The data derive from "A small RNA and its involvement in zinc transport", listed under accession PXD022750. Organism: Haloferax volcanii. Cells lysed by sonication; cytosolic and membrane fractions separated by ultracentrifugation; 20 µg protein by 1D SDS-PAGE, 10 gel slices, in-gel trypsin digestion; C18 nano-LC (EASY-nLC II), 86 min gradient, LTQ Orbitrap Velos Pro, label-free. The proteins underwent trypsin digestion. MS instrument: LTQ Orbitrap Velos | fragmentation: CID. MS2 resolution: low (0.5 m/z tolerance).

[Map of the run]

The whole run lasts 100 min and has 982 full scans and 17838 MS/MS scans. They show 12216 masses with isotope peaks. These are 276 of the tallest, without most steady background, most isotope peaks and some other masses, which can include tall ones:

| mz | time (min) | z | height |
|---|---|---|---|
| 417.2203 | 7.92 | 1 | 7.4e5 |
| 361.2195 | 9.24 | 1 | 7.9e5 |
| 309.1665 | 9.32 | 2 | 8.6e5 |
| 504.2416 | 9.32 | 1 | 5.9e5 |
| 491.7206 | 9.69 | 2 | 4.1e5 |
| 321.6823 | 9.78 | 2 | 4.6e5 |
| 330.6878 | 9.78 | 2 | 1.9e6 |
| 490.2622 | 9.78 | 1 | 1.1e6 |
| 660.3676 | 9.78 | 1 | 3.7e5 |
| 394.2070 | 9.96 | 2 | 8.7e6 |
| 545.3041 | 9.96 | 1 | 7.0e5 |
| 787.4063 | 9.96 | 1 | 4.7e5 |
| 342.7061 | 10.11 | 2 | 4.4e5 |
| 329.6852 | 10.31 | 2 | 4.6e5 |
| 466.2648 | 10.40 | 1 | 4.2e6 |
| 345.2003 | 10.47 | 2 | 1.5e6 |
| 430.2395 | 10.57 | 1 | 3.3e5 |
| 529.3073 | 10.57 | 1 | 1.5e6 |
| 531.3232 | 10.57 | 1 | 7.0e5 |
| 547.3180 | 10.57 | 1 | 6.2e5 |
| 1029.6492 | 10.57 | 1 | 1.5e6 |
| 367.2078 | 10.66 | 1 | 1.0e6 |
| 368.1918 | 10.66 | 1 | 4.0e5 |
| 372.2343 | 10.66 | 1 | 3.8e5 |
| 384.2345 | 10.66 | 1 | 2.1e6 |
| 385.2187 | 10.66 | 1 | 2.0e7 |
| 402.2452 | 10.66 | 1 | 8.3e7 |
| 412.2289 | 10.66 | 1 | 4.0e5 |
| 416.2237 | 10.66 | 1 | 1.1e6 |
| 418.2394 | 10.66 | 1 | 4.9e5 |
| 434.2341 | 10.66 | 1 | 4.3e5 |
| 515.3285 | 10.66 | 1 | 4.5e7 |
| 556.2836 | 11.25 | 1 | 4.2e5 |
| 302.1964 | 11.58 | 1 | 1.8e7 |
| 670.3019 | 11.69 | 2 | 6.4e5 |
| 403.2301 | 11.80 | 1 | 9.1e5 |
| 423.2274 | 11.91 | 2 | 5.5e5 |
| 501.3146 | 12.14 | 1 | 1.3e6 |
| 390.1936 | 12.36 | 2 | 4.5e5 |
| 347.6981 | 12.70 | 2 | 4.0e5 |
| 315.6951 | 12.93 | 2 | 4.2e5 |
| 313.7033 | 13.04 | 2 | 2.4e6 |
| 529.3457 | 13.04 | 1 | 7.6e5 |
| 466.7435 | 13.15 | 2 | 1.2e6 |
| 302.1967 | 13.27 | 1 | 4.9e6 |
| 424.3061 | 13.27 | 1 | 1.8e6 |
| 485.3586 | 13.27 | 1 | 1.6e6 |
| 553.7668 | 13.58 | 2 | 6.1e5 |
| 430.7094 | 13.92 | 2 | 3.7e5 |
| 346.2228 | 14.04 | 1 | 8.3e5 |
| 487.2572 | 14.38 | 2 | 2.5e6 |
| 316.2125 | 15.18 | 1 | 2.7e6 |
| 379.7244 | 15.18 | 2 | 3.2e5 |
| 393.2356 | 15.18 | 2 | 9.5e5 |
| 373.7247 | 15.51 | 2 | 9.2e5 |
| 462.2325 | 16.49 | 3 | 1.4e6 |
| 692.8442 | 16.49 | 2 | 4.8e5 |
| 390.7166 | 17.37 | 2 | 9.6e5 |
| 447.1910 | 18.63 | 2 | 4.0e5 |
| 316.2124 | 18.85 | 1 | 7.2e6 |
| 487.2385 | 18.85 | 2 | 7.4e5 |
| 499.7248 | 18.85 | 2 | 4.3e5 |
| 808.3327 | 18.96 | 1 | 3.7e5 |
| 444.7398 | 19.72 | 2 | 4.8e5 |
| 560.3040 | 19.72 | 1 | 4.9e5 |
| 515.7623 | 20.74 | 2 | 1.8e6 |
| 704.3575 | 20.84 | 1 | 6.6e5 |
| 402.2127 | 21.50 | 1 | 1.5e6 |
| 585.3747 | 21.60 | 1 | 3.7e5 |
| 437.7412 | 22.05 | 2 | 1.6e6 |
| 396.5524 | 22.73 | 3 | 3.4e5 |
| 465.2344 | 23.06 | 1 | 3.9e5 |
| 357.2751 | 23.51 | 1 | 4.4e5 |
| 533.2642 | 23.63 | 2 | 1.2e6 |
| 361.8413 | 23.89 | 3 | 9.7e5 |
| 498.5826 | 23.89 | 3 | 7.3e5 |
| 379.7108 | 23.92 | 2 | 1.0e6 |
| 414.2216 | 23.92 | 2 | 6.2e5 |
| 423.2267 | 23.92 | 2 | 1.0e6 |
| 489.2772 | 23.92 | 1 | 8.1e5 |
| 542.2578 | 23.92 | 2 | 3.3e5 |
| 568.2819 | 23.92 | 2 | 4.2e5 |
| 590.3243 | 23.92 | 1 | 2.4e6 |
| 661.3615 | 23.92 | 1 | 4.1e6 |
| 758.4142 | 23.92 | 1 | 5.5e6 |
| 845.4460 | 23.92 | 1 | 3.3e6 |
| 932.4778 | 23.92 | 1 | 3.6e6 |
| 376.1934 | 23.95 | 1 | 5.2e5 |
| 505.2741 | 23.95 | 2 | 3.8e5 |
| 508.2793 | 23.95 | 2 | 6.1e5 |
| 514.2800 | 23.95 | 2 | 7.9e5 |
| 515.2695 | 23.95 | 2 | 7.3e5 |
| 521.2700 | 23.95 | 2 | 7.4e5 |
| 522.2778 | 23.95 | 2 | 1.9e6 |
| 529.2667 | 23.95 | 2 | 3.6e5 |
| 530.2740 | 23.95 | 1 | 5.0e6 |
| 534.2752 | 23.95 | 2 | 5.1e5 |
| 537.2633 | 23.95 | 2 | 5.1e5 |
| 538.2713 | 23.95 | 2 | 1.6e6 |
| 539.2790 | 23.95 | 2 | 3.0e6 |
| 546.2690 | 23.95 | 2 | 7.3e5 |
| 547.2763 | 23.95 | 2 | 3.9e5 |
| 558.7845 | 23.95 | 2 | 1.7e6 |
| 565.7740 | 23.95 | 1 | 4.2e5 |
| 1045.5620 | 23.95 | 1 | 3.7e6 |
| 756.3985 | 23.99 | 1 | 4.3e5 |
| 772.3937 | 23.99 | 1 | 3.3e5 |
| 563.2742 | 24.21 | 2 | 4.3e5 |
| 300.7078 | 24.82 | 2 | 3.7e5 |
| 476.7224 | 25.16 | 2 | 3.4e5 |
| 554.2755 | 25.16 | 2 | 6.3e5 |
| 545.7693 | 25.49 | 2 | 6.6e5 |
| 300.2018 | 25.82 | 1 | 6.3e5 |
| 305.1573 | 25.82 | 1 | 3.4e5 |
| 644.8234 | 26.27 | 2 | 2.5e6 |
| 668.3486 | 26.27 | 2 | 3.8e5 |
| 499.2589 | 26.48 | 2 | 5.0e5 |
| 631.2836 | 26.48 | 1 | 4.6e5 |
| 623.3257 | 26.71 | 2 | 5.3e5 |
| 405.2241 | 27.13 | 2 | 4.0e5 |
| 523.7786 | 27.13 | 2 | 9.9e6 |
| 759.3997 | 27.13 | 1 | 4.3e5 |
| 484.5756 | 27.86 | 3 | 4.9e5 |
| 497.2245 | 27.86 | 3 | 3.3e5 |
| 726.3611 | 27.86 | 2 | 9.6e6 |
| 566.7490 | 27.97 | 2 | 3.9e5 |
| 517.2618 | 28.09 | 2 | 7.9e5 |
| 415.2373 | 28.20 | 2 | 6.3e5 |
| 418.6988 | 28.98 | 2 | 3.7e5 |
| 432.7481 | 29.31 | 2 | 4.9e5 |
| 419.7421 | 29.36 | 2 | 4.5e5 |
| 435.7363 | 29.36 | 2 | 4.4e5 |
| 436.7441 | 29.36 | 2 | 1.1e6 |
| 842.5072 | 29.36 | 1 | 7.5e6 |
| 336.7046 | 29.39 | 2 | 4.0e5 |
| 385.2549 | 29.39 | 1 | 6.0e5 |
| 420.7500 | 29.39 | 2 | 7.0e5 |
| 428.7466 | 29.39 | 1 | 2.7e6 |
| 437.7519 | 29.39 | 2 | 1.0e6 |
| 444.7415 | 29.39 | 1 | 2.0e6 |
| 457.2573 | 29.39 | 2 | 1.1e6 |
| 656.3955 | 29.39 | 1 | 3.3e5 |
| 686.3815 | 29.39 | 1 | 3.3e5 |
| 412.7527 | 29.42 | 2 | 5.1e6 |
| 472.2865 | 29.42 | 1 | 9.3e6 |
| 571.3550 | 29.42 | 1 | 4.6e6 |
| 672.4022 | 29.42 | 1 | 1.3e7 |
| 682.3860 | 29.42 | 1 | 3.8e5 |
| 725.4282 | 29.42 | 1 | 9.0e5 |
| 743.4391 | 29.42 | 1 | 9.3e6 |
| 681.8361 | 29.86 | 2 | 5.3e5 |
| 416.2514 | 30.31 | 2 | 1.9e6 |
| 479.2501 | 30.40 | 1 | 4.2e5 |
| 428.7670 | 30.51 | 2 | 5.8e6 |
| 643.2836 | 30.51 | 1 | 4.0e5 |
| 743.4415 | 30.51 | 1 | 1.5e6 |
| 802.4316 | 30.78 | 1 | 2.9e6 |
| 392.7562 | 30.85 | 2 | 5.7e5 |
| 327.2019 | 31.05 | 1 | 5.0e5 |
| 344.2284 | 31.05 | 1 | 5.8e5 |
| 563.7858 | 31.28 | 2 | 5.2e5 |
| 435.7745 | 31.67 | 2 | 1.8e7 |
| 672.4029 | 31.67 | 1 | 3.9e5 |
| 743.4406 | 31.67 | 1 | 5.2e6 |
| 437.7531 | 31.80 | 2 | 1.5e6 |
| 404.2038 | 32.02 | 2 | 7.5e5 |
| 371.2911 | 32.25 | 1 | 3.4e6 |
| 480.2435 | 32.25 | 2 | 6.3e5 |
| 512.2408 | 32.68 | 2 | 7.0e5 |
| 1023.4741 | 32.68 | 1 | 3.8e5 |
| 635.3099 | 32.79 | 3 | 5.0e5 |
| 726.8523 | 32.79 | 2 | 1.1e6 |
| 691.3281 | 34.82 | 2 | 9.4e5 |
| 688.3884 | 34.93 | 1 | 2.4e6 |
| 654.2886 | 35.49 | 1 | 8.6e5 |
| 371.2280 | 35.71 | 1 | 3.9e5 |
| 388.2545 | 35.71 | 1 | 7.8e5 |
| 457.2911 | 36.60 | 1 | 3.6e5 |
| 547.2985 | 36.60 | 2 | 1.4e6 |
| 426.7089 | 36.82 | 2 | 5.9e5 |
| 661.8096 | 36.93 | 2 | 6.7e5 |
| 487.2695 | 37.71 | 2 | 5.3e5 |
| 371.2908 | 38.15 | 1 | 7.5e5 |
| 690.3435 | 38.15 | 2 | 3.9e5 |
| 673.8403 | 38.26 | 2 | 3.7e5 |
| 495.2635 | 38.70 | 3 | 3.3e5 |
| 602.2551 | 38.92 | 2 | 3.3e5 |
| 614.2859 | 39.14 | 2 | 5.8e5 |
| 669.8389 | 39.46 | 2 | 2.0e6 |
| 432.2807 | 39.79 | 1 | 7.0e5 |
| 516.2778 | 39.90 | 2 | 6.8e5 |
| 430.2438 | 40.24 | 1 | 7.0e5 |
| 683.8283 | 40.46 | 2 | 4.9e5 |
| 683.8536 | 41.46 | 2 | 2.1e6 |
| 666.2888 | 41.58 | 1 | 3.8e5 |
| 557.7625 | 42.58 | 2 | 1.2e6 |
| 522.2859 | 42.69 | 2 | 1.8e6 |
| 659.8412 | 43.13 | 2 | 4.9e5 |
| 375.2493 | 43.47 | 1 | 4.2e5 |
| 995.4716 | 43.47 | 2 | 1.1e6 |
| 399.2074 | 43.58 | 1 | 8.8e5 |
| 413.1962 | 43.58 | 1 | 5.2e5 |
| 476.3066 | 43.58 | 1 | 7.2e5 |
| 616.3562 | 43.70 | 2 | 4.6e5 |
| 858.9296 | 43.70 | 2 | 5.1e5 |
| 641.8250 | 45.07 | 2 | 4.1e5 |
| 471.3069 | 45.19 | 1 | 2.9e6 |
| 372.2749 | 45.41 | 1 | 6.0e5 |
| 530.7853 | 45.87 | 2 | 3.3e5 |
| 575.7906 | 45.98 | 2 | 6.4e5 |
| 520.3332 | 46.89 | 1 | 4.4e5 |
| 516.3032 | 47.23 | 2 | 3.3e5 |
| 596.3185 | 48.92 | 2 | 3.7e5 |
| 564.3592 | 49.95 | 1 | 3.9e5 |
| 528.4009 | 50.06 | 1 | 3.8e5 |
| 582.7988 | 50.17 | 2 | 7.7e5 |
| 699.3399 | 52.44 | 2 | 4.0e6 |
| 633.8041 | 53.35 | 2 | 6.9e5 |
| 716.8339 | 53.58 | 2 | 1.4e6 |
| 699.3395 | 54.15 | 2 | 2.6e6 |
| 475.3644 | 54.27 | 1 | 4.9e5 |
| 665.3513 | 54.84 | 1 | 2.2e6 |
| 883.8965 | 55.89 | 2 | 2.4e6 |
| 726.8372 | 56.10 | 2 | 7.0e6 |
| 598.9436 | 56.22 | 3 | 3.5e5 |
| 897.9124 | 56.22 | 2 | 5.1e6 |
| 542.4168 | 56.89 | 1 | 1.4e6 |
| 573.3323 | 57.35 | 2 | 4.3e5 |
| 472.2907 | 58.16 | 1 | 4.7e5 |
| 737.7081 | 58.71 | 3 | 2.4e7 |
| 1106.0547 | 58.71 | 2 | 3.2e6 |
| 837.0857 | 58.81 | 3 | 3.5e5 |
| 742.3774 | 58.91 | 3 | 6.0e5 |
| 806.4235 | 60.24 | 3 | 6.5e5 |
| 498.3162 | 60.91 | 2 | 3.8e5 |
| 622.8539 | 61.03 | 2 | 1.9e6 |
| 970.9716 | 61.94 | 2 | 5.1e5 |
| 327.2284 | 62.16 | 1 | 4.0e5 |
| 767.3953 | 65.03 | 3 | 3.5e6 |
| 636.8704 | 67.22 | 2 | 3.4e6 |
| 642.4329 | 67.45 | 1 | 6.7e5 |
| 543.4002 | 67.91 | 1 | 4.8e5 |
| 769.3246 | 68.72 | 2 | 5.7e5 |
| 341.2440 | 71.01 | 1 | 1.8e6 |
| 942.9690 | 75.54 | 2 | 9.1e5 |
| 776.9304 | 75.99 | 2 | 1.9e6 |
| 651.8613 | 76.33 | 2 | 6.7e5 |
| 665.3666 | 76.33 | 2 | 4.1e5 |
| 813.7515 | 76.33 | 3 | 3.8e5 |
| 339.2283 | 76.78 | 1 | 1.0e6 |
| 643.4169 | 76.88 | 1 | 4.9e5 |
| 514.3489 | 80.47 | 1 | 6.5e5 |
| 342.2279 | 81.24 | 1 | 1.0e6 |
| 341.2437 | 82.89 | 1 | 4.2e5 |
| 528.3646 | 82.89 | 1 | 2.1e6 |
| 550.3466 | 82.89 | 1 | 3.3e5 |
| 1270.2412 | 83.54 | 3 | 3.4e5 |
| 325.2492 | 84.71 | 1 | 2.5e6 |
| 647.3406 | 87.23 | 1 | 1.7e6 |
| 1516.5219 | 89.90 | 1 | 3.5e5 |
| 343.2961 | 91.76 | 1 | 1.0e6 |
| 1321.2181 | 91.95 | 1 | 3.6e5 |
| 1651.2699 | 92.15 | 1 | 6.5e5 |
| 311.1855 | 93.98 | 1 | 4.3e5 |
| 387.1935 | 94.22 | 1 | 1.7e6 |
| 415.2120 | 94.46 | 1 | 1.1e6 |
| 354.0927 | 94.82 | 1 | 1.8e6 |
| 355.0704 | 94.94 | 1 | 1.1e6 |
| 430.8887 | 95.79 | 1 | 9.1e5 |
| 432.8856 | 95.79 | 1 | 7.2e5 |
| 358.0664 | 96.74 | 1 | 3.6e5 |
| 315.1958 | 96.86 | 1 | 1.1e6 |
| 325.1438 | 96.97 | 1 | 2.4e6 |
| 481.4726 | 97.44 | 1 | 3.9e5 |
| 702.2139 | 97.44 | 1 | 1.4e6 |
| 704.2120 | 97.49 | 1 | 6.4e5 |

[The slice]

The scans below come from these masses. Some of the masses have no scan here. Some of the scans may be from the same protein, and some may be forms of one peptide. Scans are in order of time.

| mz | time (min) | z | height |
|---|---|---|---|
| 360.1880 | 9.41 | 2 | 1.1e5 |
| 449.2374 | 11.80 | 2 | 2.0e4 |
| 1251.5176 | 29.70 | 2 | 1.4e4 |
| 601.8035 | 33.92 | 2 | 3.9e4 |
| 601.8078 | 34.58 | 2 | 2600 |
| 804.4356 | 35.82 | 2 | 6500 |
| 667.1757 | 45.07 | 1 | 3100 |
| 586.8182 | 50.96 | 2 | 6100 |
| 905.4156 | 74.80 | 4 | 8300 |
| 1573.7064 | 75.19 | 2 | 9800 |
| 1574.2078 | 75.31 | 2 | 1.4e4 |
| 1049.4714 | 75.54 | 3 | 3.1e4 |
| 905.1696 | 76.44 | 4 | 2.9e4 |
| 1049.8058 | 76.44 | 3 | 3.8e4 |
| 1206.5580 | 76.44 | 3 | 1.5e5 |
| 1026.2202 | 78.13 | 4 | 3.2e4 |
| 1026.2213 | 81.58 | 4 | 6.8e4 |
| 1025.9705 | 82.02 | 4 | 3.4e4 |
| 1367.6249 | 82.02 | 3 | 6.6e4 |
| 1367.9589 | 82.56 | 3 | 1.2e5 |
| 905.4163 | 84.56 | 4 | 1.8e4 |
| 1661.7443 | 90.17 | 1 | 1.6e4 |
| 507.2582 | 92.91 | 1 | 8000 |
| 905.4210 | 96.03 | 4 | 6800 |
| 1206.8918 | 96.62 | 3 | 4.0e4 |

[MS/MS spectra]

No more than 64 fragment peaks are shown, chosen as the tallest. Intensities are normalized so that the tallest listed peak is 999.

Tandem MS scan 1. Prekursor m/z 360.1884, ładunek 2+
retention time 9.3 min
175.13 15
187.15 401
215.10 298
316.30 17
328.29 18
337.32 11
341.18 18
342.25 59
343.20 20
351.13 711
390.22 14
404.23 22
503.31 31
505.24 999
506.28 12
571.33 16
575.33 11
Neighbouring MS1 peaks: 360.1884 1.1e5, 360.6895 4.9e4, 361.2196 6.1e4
Ions assigned: none
Likeliest peptide: not identified

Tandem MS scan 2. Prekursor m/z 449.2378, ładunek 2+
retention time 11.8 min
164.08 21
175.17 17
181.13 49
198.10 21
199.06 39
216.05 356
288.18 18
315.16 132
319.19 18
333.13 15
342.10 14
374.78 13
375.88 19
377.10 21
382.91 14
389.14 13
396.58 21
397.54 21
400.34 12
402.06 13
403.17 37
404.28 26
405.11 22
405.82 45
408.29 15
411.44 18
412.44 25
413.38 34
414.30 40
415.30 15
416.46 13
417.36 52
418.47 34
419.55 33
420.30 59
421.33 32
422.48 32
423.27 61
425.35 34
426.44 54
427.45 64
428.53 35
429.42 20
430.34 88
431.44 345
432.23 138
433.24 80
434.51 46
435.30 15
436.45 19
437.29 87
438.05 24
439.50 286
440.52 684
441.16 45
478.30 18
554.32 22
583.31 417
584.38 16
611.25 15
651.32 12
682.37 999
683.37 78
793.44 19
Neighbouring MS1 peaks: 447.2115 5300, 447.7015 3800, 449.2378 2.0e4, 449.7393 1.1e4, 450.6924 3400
Ions assigned: y4 = 420.30 | y5 +Y = 583.31 | y6 +V = 682.37 | y7^2+ +Q = 405.82 | b2 +SQ = 216.05 | b3 +V = 315.16 | y4-17 = 403.17 | b2-18 = 198.10 | b2-17 = 199.06 | parent-18^2+ = 440.52 | y5 isotope = 584.38 | y6 isotope = 683.37
Likeliest peptide: SQVYTTAK [0.99]
From: TrmB family transcriptional regulator (JK351_09045, A0A8T5CBI9)

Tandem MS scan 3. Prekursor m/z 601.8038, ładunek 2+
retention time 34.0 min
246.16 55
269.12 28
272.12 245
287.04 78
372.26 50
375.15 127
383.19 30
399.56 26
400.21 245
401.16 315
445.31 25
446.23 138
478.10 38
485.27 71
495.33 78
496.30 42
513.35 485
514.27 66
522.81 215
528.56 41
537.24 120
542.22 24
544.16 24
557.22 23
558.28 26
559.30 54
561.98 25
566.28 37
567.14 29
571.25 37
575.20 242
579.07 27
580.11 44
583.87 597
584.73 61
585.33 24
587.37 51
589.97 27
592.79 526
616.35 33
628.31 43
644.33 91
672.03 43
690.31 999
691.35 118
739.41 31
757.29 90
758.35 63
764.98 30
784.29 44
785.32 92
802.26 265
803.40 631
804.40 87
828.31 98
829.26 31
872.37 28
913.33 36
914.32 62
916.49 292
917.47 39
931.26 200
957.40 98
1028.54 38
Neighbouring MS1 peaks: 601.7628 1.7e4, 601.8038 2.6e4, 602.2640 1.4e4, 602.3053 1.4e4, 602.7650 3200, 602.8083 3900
Ions assigned: y2 +AR = 246.16 | y3 +E = 375.15 | y4 +A = 446.23 | y5 +E = 575.20 | y6 +D = 690.31 | y7 +I = 803.40 | y8 +L = 916.49 | y9^2+ +Q = 522.81 | y10^2+ +S = 566.28 | b3 +ASQ = 287.04 | b4 +L = 400.21 | b5 +I = 513.35 | b6 +D = 628.31 | b7 +E = 757.29 | b8 +A = 828.31 | b9 +E = 957.40 | b10 +A = 1028.54 | y5-17 = 558.28 | y7-18 = 785.32 | b3-18 = 269.12 | b4-17 = 383.19 | b5-18 = 495.33 | b7-18 = 739.41 | a4 = 372.26 | a5 = 485.27 | parent-18^2+ = 592.79 | b5 isotope = 514.27 | y6 isotope = 691.35 | y7 isotope = 804.40 | b8 isotope = 829.26 | y8 isotope = 917.47
Likeliest peptide: ASQLIDEAEAR [0.99]
From: TrmB family transcriptional regulator (JK351_09045, A0A8T5CBI9)

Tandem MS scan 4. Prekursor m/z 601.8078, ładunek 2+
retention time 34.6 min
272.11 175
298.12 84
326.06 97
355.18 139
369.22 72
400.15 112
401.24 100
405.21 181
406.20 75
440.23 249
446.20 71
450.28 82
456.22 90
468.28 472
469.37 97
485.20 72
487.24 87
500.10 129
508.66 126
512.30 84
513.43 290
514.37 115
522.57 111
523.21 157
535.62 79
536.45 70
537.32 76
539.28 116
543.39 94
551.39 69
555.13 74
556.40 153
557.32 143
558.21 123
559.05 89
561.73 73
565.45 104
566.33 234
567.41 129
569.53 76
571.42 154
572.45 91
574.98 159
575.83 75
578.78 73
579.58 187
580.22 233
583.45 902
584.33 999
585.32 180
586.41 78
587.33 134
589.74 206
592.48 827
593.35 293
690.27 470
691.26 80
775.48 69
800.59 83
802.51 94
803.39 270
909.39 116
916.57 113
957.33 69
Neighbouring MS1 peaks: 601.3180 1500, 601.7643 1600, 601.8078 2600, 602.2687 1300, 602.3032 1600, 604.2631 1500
The same precursor as scan 3. Shared peaks include that scan's b4, b5, b9, y4, y6, y7, y8 and y10^2+.
Ions assigned: y4 = 446.20 | y6 +DE = 690.27 | y7 +I = 803.39 | y8 +L = 916.57 | y10^2+ +SQ = 566.33 | b4 = 400.15 | b5 +I = 513.43 | b9 = 957.33 | a5 = 485.20 | parent-18^2+ = 592.48 | b5 isotope = 514.37 | y6 isotope = 691.26
Likeliest peptide: ASQLIDEAEAR [0.90]
From: TrmB family transcriptional regulator (JK351_09045, A0A8T5CBI9)

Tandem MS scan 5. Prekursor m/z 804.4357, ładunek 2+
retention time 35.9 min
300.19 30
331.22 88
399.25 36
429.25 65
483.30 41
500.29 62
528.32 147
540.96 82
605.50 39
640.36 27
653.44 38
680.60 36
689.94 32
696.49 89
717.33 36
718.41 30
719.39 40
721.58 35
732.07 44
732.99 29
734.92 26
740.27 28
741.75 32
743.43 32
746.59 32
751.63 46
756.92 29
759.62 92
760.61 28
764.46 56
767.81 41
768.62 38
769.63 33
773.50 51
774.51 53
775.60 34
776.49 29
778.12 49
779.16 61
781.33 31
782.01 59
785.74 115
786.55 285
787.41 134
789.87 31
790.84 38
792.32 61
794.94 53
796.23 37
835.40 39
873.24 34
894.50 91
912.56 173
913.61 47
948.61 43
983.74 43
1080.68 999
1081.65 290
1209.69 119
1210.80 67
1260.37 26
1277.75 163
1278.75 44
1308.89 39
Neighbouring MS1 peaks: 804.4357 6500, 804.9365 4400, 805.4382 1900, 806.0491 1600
Ions assigned: y3 +PSK = 331.22 | y9 = 912.56 | y10 +A = 983.74 | y11 +P = 1080.68 | y11^2+ = 540.96 | y12 +E = 1209.69 | y12^2+ = 605.50 | y13 +V = 1308.89 | y14^2+ +E = 719.39 | b3 +AVE = 300.19 | b4 +V = 399.25 | b5 +E = 528.32 | b7 +PA = 696.49 | b13 = 1277.75 | y9-18 = 894.50 | a5 = 500.29 | y9 isotope = 913.61 | y11 isotope = 1081.65 | y12 isotope = 1210.80 | b13 isotope = 1278.75
Likeliest peptide: AVEVEPAPVTANVPSK [0.99]
From: UPF0179 protein FQA18_10140 (FQA18_10140, A0A6C0UXH2)

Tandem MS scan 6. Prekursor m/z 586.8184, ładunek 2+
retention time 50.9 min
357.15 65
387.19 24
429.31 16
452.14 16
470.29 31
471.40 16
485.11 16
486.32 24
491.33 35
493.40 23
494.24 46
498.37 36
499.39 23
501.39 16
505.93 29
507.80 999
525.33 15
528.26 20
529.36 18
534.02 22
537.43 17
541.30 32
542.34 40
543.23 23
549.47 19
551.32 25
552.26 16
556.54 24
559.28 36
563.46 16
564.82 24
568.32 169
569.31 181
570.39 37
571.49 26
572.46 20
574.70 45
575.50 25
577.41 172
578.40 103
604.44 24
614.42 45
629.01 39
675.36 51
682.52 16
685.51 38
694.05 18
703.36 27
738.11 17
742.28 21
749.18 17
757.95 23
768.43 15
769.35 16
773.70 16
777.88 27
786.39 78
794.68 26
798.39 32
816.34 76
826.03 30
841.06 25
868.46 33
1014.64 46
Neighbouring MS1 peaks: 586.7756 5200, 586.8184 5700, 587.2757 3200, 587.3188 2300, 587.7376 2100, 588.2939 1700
Ions assigned: y4 = 491.33 | y5 +I = 604.44 | y6 +A = 675.36 | y9 +PEI = 1014.64 | y9^2+ = 507.80 | b5 = 498.37 | b6 +A = 569.31 | b8 +IW = 868.46 | b6-18 = 551.32 | a4 = 357.15 | a5 = 470.29 | a6 = 541.30 | b6 isotope = 570.39
Likeliest peptide: SAPEIAIWSAK [0.99]
From: TrmB family transcriptional regulator (JK351_09045, A0A8T5CBI9)

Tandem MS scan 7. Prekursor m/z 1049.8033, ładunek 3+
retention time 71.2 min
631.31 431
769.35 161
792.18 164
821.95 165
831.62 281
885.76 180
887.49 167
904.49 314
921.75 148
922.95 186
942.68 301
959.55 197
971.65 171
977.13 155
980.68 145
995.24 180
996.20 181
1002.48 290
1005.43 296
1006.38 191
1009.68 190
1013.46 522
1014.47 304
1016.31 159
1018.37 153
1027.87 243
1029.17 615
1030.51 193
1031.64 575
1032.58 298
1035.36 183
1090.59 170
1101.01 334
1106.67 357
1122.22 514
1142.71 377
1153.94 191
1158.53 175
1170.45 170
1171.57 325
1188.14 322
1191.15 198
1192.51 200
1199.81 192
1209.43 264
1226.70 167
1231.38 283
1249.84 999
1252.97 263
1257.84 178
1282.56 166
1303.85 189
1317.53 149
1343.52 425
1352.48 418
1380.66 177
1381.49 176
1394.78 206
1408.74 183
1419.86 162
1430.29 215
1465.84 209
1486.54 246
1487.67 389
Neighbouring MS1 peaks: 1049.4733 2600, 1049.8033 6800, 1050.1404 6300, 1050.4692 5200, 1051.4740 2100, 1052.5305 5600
Ions assigned: y6 = 631.31 | y8 +TV = 831.62 | y12 = 1303.85 | y18^2+ = 971.65 | y19^2+ +D = 1029.17 | y21^2+ +SV = 1122.22 | y22^2+ +V = 1171.57 | b8 = 904.49 | b10 +SV = 1090.59 | b21^2+ = 1158.53 | b22^2+ +T = 1209.43 | b25^2+ +VGL = 1343.52 | b8-17 = 887.49 | b23-18^2+ = 1249.84
Likeliest peptide: GNVNYQEVSVDSDGTYDEDDITVGLTQGR as its M+1 isotope [0.75]
From: Cell surface glycoprotein (csg, P25062), if the peptide is right

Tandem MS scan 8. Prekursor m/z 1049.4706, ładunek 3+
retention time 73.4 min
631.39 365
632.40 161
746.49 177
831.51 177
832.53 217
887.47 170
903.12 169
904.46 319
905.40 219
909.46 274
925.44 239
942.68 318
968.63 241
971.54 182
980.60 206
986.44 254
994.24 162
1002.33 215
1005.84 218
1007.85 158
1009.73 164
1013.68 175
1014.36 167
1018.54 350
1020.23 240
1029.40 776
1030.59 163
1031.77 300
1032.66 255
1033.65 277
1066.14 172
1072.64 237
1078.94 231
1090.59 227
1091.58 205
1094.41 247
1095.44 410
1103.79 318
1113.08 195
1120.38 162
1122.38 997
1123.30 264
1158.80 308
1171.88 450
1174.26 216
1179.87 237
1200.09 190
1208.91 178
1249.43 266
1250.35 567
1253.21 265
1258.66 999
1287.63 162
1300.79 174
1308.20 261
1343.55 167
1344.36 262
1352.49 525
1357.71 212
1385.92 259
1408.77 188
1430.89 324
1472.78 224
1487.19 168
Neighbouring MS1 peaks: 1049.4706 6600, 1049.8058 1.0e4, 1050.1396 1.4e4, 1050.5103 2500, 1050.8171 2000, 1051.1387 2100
Ions assigned: y6 = 631.39 | y8 +TV = 831.51 | y18^2+ = 971.54 | y19^2+ +D = 1029.40 | y20^2+ +V = 1078.94 | y21^2+ +S = 1122.38 | y22^2+ +V = 1171.88 | b8 = 904.46 | b10 +SV = 1090.59 | b21^2+ = 1158.80 | b22^2+ +T = 1208.91 | b23^2+ +V = 1258.66 | b25^2+ +GL = 1343.55 | b8-17 = 887.47 | y6 isotope = 632.40 | b8 isotope = 905.40
Likeliest peptide: GNVNYQEVSVDSDGTYDEDDITVGLTQGR [0.90]
From: Cell surface glycoprotein (csg, P25062)

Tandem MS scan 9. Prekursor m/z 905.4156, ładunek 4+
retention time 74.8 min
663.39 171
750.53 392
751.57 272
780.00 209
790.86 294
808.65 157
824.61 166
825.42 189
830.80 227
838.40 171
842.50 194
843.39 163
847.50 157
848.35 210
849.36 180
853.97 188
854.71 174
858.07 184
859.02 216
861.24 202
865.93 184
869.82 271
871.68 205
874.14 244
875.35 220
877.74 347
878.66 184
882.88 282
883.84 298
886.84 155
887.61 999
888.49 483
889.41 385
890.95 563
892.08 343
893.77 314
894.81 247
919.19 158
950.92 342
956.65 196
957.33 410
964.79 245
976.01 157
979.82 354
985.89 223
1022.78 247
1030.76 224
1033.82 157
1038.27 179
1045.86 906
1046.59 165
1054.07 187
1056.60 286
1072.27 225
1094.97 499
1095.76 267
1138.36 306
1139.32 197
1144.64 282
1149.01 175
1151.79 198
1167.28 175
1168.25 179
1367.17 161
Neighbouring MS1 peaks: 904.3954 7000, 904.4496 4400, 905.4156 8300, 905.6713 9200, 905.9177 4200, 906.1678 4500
Ions assigned: y6 = 663.39 | y7 +S = 750.53 | y20^2+ = 1045.86 | y21^2+ +V = 1094.97 | y22^2+ +S = 1138.36 | y23^2+ +G = 1167.28 | b9 = 842.50 | b11 +DV = 1056.60 | b22^2+ = 1030.76 | b9-18 = 824.61
Likeliest peptide: IGVIDASDADVGGDGSVDDSLTTSEFTSGVSSSNSIR as its M+1 isotope [0.20] or IGVIDASDADVGGDGSVDDSLTTSEFTSGVSSSN[Deamidated]SIR [0.05]
From: Cell surface glycoprotein (csg, P25062), if the peptide is right

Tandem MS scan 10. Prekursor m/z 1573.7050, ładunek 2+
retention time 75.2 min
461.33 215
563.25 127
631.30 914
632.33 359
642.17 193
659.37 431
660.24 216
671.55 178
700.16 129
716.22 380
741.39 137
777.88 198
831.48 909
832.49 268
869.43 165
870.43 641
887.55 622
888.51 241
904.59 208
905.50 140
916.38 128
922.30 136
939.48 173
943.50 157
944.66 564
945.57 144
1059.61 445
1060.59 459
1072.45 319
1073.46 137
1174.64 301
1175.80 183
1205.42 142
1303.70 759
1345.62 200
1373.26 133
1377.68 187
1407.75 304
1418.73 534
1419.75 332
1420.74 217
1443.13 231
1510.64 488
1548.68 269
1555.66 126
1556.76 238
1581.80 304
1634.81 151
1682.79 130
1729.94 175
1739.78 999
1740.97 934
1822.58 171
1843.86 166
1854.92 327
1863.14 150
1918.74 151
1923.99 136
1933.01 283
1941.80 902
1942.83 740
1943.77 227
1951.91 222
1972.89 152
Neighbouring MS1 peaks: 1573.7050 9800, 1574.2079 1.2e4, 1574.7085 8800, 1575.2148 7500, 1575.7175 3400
Same neutral mass as scan 8, at another charge, but 2 min later. Shared peaks include scan 8's b8, y6 and y8.
Ions assigned: y4 = 461.33 | y6 +GL = 631.30 | y8 +TV = 831.48 | y9 +I = 944.66 | y10 +D = 1059.61 | y11 +D = 1174.64 | y12 +E = 1303.70 | y13 +D = 1418.73 | y14 +Y = 1581.80 | y15 +T = 1682.79 | y16 +G = 1739.78 | y16^2+ = 870.43 | y17 +D = 1854.92 | y18 +S = 1941.80 | b8 = 904.59 | b13 = 1407.75 | b17 = 1843.86 | b18 +E = 1972.89 | y18-18 = 1923.99 | b6-17 = 659.37 | b10-18 = 1072.45 | b15-17 = 1548.68 | y6 isotope = 632.33 | b6-17 isotope = 660.24 | y8 isotope = 832.49 | b8 isotope = 905.50 | y9 isotope = 945.57 | y11 isotope = 1175.80 | y13 isotope = 1419.75 | y16 isotope = 1740.97 | y18 isotope = 1942.83
Likeliest peptide: GNVNYQEVSVDSDGTYDEDDITVGLTQGR [0.99]
From: Cell surface glycoprotein (csg, P25062)

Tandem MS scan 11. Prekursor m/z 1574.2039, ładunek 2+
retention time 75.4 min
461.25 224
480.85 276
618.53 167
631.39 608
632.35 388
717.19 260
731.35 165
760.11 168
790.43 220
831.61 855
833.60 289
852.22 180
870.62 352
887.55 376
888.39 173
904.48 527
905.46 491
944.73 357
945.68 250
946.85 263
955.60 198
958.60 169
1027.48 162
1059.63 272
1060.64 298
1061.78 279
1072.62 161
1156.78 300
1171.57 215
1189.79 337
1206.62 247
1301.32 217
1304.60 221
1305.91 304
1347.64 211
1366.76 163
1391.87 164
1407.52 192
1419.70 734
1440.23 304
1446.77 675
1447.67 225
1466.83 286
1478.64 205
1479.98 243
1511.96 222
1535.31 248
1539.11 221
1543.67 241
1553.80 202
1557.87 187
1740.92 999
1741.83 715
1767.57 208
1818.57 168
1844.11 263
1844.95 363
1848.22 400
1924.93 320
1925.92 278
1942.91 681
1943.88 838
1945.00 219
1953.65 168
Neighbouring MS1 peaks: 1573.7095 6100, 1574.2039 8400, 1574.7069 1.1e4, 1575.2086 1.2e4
Ions assigned: y7 = 731.35 | y10 +DIT = 1060.64 | y12 +ED = 1304.60 | y13 +D = 1419.70 | y16 +GTY = 1740.92 | y18 +SD = 1942.91 | b8 = 904.48 | b13 = 1407.52 | y15-18^2+ = 833.60 | b10-18 = 1072.62 | y16 isotope = 1741.83 | y18 isotope = 1943.88
Likeliest peptide: GNVNYQEVSVDSDGTYDEDDITVGLTQ[Deamidated]GR [0.40]
From: Cell surface glycoprotein (csg, P25062), if the peptide is right

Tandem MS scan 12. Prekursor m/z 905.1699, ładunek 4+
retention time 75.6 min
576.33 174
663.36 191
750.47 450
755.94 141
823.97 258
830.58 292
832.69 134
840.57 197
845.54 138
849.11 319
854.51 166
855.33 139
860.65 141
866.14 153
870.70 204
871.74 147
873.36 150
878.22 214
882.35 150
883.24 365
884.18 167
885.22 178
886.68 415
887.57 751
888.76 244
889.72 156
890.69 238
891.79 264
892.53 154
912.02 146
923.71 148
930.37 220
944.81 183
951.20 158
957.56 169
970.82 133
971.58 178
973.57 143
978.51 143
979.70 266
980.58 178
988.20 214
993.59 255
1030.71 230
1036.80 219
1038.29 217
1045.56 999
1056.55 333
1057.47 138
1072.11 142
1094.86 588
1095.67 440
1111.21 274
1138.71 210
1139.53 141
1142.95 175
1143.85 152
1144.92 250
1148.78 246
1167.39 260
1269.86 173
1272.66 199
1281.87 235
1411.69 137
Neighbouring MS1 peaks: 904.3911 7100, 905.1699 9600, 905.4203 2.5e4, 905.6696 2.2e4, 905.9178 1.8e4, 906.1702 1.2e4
Ions assigned: y5 = 576.33 | y6 +S = 663.36 | y7 +S = 750.47 | y10 +SGV = 993.59 | y16^2+ = 830.58 | y19^2+ +DSL = 988.20 | y20^2+ +D = 1045.56 | y22^2+ +SV = 1138.71 | y23^2+ +G = 1167.39 | y26^2+ +GGD = 1281.87 | b10 = 957.56 | b11 +V = 1056.55 | b20^2+ = 923.71 | b22^2+ +LT = 1030.71 | b16-18 = 1411.69 | y11 or y21^2+ = 1094.86 | b11 isotope = 1057.47
Likeliest peptide: IGVIDASDADVGGDGSVDDSLTTSEFTSGVSSSNSIR [0.85]
From: Cell surface glycoprotein (csg, P25062)

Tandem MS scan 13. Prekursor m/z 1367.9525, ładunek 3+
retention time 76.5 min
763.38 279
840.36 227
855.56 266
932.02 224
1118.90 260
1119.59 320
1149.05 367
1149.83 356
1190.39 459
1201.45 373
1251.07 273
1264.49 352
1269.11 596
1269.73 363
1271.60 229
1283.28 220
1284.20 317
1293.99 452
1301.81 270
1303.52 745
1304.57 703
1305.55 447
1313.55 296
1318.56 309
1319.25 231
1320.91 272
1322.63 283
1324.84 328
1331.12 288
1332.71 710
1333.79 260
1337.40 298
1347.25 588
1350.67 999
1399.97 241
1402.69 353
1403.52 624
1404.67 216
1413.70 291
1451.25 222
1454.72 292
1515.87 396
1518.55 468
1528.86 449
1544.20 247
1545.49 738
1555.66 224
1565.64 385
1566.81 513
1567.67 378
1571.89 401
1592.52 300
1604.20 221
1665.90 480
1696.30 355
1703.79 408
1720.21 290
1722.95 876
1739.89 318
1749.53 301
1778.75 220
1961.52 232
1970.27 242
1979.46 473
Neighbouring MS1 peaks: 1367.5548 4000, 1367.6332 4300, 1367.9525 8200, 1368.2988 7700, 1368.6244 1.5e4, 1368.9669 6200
Ions assigned: y7 = 840.36 | y11 = 1303.52 | y12 +V = 1402.69 | y13 +Y = 1565.64 | y25^2+ = 1313.55 | y27^2+ +VT = 1413.70 | y31^2+ = 1571.89 | y33^2+ +TS = 1665.90 | y35^2+ +IL = 1778.75 | b27^2+ = 1269.11 | b28^2+ +Y = 1350.67 | b29^2+ +V = 1399.97 | b8-18 = 855.56 | y11 isotope = 1304.57
Likeliest peptide: ITDSEILTSSGGDVTGSAISSSDAGN[Deamidated]LYVNADYNYESAEK [0.45] or ITDSEILTSSGGDVTGSAISSSDAGNLYVNADYN[Deamidated]YESAEK [0.05]
Same sequence; the site is what is uncertain.
From: Cell surface glycoprotein (csg, P25062), if the peptide is right

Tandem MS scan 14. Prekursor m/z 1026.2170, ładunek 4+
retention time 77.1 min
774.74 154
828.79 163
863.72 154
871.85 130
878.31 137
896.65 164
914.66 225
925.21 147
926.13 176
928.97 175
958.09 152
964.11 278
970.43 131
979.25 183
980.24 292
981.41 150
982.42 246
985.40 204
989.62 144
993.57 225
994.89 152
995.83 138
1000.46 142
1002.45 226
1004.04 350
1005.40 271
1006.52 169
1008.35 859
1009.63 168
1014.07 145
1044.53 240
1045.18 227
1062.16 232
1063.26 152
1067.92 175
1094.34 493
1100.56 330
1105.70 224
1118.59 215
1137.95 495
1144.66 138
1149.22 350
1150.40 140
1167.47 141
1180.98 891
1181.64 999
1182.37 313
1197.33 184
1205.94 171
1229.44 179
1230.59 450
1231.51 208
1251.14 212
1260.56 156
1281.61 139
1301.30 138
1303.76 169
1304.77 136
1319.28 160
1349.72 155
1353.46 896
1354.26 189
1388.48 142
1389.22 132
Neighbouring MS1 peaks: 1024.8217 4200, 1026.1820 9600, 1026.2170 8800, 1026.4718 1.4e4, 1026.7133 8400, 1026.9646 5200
Ions assigned: y9 = 1118.59 | y21^2+ = 1149.22 | y22^2+ +I = 1205.94
Likeliest peptide: ITDSEILTSSGGDVTGSAISSSDAGN[Deamidated]LYVNADYNYESAEK [0.15] or ITDSEILTSSGGDVTGSAISSSDAGNLYVN[Deamidated]ADYNYESAEK [0.15] or ITDSEILTSSGGDVTGSAISSSDAGNLYVNADYNYESAEK as its M+1 isotope [0.10]
From: Cell surface glycoprotein (csg, P25062), if the peptide is right

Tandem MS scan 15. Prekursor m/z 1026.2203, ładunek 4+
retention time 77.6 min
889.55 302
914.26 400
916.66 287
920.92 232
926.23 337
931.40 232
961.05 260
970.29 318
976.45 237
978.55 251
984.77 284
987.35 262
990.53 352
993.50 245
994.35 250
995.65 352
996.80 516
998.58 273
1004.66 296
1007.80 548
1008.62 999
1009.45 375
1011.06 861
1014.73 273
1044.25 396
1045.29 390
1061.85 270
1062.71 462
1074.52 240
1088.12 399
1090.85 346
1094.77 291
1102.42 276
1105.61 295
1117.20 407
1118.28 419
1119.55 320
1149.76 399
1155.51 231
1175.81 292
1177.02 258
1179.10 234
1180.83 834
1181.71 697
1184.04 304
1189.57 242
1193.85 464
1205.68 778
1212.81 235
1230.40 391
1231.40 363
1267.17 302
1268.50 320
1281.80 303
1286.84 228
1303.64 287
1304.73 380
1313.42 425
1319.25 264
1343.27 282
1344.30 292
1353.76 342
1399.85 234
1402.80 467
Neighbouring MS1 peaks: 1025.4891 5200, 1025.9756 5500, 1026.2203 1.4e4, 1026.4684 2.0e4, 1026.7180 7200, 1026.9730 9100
Ions assigned: y9 = 1118.28 | y10 +A = 1189.57 | y11 +N = 1303.64 | y12 +V = 1402.80 | y17^2+ = 961.05 | y20^2+ +SSD = 1105.61 | y22^2+ +IS = 1205.68 | y25^2+ +GSA = 1313.42 | b27^2+ = 1268.50 | b29^2+ +YV = 1399.85
Likeliest peptide: ITDSEILTSSGGDVTGSAISSSDAGNLYVNADYNYESAEK as its M+1 isotope [0.55]
From: Cell surface glycoprotein (csg, P25062), if the peptide is right

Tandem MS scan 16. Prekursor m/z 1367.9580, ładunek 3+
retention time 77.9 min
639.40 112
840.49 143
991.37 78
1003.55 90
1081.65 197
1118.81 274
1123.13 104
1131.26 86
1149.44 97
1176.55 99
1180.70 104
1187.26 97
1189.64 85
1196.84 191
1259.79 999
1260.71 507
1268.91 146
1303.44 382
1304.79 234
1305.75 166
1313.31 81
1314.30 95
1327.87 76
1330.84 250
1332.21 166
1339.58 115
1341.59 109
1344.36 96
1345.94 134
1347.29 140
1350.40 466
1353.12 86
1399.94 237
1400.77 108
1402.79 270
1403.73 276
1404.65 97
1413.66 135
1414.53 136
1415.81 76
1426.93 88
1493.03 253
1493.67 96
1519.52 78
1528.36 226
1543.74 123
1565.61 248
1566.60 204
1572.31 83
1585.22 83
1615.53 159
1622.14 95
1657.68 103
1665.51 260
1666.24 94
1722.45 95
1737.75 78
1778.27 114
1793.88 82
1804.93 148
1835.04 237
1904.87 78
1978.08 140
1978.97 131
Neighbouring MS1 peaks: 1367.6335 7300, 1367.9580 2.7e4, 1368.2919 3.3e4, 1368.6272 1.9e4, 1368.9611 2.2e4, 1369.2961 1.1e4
Ions assigned: y7 = 840.49 | y8 +Y = 1003.55 | y10 +AD = 1189.64 | y11 +N = 1303.44 | y12 +V = 1402.79 | y13 +Y = 1565.61 | y15 +N[Deamidated]L = 1793.88 | y21^2+ = 1149.44 | y27^2+ = 1413.66 | y30^2+ +GGD = 1528.36 | y32^2+ +SS = 1615.53 | y34^2+ +LT = 1722.45 | b19 = 1804.93 | b28^2+ = 1350.40 | b31^2+ +VNA = 1493.03 | y25-18^2+ = 1304.79 | y30-18^2+ = 1519.52 | y12 isotope = 1403.73 | y13 isotope = 1566.60
Likeliest peptide: ITDSEILTSSGGDVTGSAISSSDAGN[Deamidated]LYVNADYNYESAEK [0.70] or ITDSEILTSSGGDVTGSAISSSDAGNLYVN[Deamidated]ADYNYESAEK [0.15]
Same sequence; the site is what is uncertain.
From: Cell surface glycoprotein (csg, P25062)

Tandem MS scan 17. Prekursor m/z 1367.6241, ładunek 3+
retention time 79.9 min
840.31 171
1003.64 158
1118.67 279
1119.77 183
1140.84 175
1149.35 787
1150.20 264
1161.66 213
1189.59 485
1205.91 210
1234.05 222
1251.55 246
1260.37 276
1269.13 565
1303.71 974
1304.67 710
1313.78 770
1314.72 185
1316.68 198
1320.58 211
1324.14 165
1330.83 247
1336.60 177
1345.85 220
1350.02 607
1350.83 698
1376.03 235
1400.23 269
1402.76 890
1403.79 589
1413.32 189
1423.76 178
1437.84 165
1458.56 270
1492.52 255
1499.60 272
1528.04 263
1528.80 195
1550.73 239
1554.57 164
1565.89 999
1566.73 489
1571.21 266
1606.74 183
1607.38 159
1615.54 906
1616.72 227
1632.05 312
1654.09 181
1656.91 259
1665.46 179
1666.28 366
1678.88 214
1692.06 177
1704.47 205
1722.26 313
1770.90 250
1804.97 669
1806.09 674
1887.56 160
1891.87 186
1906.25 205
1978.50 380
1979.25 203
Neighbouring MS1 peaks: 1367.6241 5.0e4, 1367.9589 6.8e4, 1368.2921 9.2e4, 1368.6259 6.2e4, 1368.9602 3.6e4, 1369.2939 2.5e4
Ions assigned: y8 = 1003.64 | y9 +D = 1118.67 | y10 +A = 1189.59 | y11 +N = 1303.71 | y12 +V = 1402.76 | y13 +Y = 1565.89 | y14 +L = 1678.88 | y21^2+ = 1149.35 | y22^2+ +I = 1205.91 | y27^2+ = 1413.32 | y29^2+ +GD = 1499.60 | y30^2+ +G = 1528.04 | y31^2+ +S = 1571.21 | y33^2+ +TS = 1665.46 | y34^2+ +L = 1722.26 | b12 = 1161.66 | b18 = 1692.06 | b19 +I = 1804.97 | b28^2+ = 1350.02 | b31^2+ +VNA = 1492.52 | y14^2+ or y7 = 840.31 | y9 isotope = 1119.77 | y11 isotope = 1304.67 | y12 isotope = 1403.79 | y13 isotope = 1566.73 | b19 isotope = 1806.09
Likeliest peptide: ITDSEILTSSGGDVTGSAISSSDAGNLYVNADYNYESAEK [0.99]
From: Cell surface glycoprotein (csg, P25062)

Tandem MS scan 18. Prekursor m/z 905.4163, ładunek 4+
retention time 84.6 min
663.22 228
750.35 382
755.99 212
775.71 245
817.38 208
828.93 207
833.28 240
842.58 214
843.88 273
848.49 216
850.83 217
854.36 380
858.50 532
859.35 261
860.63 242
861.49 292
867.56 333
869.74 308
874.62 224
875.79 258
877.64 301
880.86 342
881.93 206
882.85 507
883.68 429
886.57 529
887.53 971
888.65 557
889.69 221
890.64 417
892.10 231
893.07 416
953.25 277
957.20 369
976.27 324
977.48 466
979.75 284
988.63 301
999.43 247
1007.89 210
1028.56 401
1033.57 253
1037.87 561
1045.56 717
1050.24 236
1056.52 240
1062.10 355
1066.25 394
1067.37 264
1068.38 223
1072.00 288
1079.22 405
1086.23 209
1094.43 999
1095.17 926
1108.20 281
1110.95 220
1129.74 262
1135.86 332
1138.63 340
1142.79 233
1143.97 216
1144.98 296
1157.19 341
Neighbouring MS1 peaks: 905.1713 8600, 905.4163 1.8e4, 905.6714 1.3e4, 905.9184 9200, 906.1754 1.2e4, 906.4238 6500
Ions assigned: y6 = 663.22 | y7 +S = 750.35 | y11 = 1094.43 | y20^2+ = 1045.56 | y21^2+ +V = 1095.17 | y22^2+ +S = 1138.63 | b11 = 1056.52
Likeliest peptide: IGVIDASDADVGGDGSVDDSLTTSEFTSGVSSSNSIR as its M+1 isotope [0.25]
From: Cell surface glycoprotein (csg, P25062), if the peptide is right

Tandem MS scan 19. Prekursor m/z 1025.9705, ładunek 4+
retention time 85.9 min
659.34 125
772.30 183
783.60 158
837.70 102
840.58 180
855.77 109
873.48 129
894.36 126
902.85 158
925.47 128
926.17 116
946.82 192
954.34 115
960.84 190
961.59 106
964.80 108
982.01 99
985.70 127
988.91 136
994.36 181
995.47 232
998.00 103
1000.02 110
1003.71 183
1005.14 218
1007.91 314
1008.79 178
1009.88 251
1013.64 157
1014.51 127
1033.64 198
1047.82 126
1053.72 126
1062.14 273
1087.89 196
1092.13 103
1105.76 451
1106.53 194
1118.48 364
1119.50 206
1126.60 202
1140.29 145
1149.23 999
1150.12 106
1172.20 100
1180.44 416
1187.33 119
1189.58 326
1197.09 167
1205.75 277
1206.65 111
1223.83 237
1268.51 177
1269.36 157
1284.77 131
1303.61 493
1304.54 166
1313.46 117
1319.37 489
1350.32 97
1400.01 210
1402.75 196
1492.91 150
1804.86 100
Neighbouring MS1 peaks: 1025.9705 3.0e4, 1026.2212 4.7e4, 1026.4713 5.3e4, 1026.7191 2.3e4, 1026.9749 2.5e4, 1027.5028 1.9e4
Same neutral mass as scan 17, at another charge, but 6 min later. Recurring here: scan 17's b28^2+, y8, y9, y10, y11, y12, y21^2+ and y22^2+.
Ions assigned: y7 = 840.58 | y8 +Y = 1003.71 | y9 +D = 1118.48 | y10 +A = 1189.58 | y11 +N = 1303.61 | y12 +V = 1402.75 | y13^2+ +Y = 783.60 | y16^2+ +GNL = 925.47 | y19^2+ +SDA = 1062.14 | y20^2+ +S = 1105.76 | y21^2+ +S = 1149.23 | y22^2+ +I = 1205.75 | y24^2+ +SA = 1284.77 | y25^2+ +G = 1313.46 | b6 = 659.34 | b7 +L = 772.30 | b8 +T = 873.48 | b19 = 1804.86 | b20^2+ +S = 946.82 | b22^2+ +SS = 1033.64 | b24^2+ +DA = 1126.60 | b28^2+ = 1350.32 | b29^2+ +V = 1400.01 | y9 isotope = 1119.50 | y11 isotope = 1304.54
Likeliest peptide: ITDSEILTSSGGDVTGSAISSSDAGNLYVNADYNYESAEK [0.90]
From: Cell surface glycoprotein (csg, P25062)

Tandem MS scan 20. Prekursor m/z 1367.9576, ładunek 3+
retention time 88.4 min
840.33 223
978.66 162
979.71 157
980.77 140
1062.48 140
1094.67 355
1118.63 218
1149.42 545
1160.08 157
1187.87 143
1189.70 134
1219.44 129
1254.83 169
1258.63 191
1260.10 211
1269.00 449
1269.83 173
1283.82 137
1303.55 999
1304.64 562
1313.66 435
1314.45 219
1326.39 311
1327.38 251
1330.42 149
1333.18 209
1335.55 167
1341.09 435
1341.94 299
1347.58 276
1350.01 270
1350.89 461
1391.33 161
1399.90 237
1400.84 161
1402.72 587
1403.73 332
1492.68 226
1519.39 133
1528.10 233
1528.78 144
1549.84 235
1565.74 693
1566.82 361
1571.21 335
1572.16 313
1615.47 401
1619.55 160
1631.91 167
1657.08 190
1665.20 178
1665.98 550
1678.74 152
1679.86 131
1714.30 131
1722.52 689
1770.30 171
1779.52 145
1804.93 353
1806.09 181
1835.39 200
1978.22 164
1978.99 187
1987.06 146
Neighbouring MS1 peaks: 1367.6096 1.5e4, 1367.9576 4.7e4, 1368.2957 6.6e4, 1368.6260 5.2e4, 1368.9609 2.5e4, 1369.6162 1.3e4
Against scan 19, this peptide measures about 1.00 Da heavier. The peaks in common include that scan's y7, y9, y10, y11, y12, y19^2+, y21^2+ and y25^2+.
Ions assigned: y7 = 840.33 | y9 +DY = 1118.63 | y10 +A = 1189.70 | y11 +N = 1303.55 | y12 +V = 1402.72 | y13 +Y = 1565.74 | y14 +L = 1678.74 | y19^2+ = 1062.48 | y21^2+ +SS = 1149.42 | y25^2+ = 1313.66 | y30^2+ = 1528.10 | y32^2+ +SS = 1615.47 | y33^2+ +T = 1665.98 | y34^2+ +L = 1722.52 | b19 = 1804.93 | b27^2+ = 1269.00 | b28^2+ +Y = 1350.89 | b31^2+ +VNA = 1492.68 | b33^2+ +DY = 1631.91 | y30-18^2+ = 1519.39 | b13-18 = 1258.63 | b27-18^2+ = 1260.10 | b29-18^2+ = 1391.33 | y11 isotope = 1304.64 | y12 isotope = 1403.73 | y13 isotope = 1566.82 | y14 isotope = 1679.86 | b19 isotope = 1806.09
Likeliest peptide: ITDSEILTSSGGDVTGSAISSSDAGN[Deamidated]LYVNADYNYESAEK [0.65] or ITDSEILTSSGGDVTGSAISSSDAGNLYVN[Deamidated]ADYNYESAEK [0.05]
Same sequence; the site is what is uncertain.
From: Cell surface glycoprotein (csg, P25062), if the peptide is right

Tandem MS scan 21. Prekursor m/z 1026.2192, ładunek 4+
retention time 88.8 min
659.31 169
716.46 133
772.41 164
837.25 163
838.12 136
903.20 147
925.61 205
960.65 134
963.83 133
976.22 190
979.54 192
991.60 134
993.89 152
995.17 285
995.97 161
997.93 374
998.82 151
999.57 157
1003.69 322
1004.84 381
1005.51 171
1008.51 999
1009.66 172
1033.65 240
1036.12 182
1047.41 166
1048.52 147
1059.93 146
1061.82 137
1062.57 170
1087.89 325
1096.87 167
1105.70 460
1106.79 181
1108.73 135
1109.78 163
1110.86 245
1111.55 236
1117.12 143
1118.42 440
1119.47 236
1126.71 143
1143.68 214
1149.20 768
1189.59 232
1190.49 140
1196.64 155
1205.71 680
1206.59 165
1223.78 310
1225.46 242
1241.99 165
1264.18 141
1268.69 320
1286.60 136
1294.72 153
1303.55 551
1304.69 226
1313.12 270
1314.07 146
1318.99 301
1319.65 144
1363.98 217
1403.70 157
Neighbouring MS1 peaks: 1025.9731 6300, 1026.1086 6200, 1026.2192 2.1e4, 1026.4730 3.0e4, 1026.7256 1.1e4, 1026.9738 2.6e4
Ions assigned: y8 = 1003.69 | y9 +D = 1118.42 | y10 +A = 1189.59 | y11 +N = 1303.55 | y16^2+ = 925.61 | y20^2+ = 1105.70 | y21^2+ +S = 1149.20 | y22^2+ +I = 1205.71 | y25^2+ +GSA = 1313.12 | y26^2+ +T = 1363.98 | b6 = 659.31 | b7 +L = 772.41 | b9 +TS = 960.65 | b22^2+ = 1033.65 | b24^2+ +DA = 1126.71 | b27^2+ +GNL = 1268.69 | y11-17 = 1286.60 | b12-18 = 1143.68 | y9 isotope = 1119.47 | y10 isotope = 1190.49 | y11 isotope = 1304.69
Likeliest peptide: ITDSEILTSSGGDVTGSAISSSDAGNLYVNADYNYESAEK as its M+1 isotope [0.80]
From: Cell surface glycoprotein (csg, P25062), if the peptide is right

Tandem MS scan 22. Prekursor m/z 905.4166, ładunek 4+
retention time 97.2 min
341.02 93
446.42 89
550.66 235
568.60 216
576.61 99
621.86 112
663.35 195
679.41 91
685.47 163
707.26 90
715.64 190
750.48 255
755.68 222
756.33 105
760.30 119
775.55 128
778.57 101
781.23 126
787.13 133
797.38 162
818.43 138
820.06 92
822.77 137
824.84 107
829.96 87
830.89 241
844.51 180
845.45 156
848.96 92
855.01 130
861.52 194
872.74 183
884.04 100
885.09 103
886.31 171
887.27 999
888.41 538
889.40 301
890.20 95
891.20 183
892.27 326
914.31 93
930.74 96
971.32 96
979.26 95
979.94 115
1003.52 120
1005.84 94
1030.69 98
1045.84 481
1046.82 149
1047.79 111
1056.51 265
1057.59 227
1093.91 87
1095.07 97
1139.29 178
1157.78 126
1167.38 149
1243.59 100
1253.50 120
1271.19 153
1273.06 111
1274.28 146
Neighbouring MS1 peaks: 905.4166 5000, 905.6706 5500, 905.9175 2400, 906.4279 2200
Ions assigned: none
Likeliest peptide: no reliable match

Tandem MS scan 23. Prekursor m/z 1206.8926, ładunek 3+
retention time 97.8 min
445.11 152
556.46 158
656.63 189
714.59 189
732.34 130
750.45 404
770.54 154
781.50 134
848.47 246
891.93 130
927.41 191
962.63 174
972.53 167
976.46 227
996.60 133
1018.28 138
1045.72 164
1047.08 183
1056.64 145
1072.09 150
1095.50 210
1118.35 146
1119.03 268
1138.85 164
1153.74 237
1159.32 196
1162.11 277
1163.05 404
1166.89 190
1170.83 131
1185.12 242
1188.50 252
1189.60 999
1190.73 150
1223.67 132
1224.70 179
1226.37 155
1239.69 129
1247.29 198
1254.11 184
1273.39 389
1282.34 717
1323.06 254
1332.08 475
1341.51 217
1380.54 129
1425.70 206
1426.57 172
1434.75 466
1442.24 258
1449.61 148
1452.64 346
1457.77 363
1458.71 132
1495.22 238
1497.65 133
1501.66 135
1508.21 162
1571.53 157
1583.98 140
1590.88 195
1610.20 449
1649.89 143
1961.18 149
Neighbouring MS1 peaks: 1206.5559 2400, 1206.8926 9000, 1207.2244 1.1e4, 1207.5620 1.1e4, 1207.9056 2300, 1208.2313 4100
Ions assigned: y7 = 750.45 | y14 = 1457.77 | y20^2+ = 1045.72 | y22^2+ +SV = 1138.85 | y23^2+ +G = 1166.89 | y24^2+ +D = 1224.70 | b11 = 1056.64 | b30^2+ = 1434.75 | y7-18 = 732.34 | y10-17 = 976.46 | y12-18 = 1223.67 | b23-18^2+ = 1072.09 | b30-18^2+ = 1425.70 | b12-18 or y21^2+ = 1095.50 | y14 isotope = 1458.71
Likeliest peptide: IGVIDASDADVGGDGSVDDSLTTSEFTSGVSSSNSIR as its M+1 isotope [0.50]
From: Cell surface glycoprotein (csg, P25062), if the peptide is right

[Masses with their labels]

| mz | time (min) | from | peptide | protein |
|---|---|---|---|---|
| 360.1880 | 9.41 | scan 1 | unassigned | - |
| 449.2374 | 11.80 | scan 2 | SQVYTTAK | TrmB family transcriptional regulator (A0A8T5CBI9) |
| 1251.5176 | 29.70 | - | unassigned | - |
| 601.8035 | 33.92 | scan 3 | ASQLIDEAEAR | TrmB family transcriptional regulator (A0A8T5CBI9) |
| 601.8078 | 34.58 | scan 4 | ASQLIDEAEAR | TrmB family transcriptional regulator (A0A8T5CBI9) |
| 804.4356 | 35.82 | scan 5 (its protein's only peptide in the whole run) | AVEVEPAPVTANVPSK | UPF0179 protein FQA18_10140 (A0A6C0UXH2) (rests on one peptide) |
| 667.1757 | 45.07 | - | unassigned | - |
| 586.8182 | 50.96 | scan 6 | SAPEIAIWSAK | TrmB family transcriptional regulator (A0A8T5CBI9) |
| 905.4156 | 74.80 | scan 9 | IGVIDASDADVGGDGSVDDSLTTSEFTSGVSSSNSIR as its M+1 isotope (only a guess) | csg, if the peptide is right |
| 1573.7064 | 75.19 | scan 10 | GNVNYQEVSVDSDGTYDEDDITVGLTQGR | csg |
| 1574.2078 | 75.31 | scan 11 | GNVNYQEVSVDSDGTYDEDDITVGLTQ[Deamidated]GR (only a guess) | csg, if the peptide is right |
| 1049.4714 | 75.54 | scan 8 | GNVNYQEVSVDSDGTYDEDDITVGLTQGR | csg |
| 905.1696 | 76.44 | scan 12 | IGVIDASDADVGGDGSVDDSLTTSEFTSGVSSSNSIR | csg |
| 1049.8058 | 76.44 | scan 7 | GNVNYQEVSVDSDGTYDEDDITVGLTQGR as its M+1 isotope (uncertain) | csg, if the peptide is right |
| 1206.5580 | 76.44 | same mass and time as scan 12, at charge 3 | IGVIDASDADVGGDGSVDDSLTTSEFTSGVSSSNSIR | csg |
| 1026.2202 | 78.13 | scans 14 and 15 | ITDSEILTSSGGDVTGSAISSSDAGNLYVNADYNYESAEK as its M+1 isotope (uncertain) | csg, if the peptide is right |
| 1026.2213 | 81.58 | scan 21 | ITDSEILTSSGGDVTGSAISSSDAGNLYVNADYNYESAEK as its M+1 isotope (uncertain) | csg, if the peptide is right |
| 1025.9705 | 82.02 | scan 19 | ITDSEILTSSGGDVTGSAISSSDAGNLYVNADYNYESAEK | csg |
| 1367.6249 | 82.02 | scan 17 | ITDSEILTSSGGDVTGSAISSSDAGNLYVNADYNYESAEK | csg |
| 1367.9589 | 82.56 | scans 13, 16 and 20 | ITDSEILTSSGGDVTGSAISSSDAGN[Deamidated]LYVNADYNYESAEK (site uncertain) | csg |
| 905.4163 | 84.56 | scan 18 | IGVIDASDADVGGDGSVDDSLTTSEFTSGVSSSNSIR as its M+1 isotope (only a guess) | csg, if the peptide is right |
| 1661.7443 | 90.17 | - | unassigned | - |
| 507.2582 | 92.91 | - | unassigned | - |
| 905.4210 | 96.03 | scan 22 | unassigned | - |
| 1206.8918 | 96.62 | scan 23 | IGVIDASDADVGGDGSVDDSLTTSEFTSGVSSSNSIR as its M+1 isotope (uncertain) | csg, if the peptide is right |

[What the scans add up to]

- Scans 2, 3, 4 and 6: 3 peptides of TrmB family transcriptional regulator (JK351_09045, A0A8T5CBI9). These scans cover residues 46-53, 128-138 and 222-232 of its 251 residues.
- Scans 8, 10, 12, 16, 17 and 19: 3 peptides of Cell surface glycoprotein (csg, P25062). These scans cover residues 125-164, 468-504 and 550-578 of its 827 residues. Scans 7, 9, 11, 13, 14, 15, 18, 20, 21 and 23 may belong here too.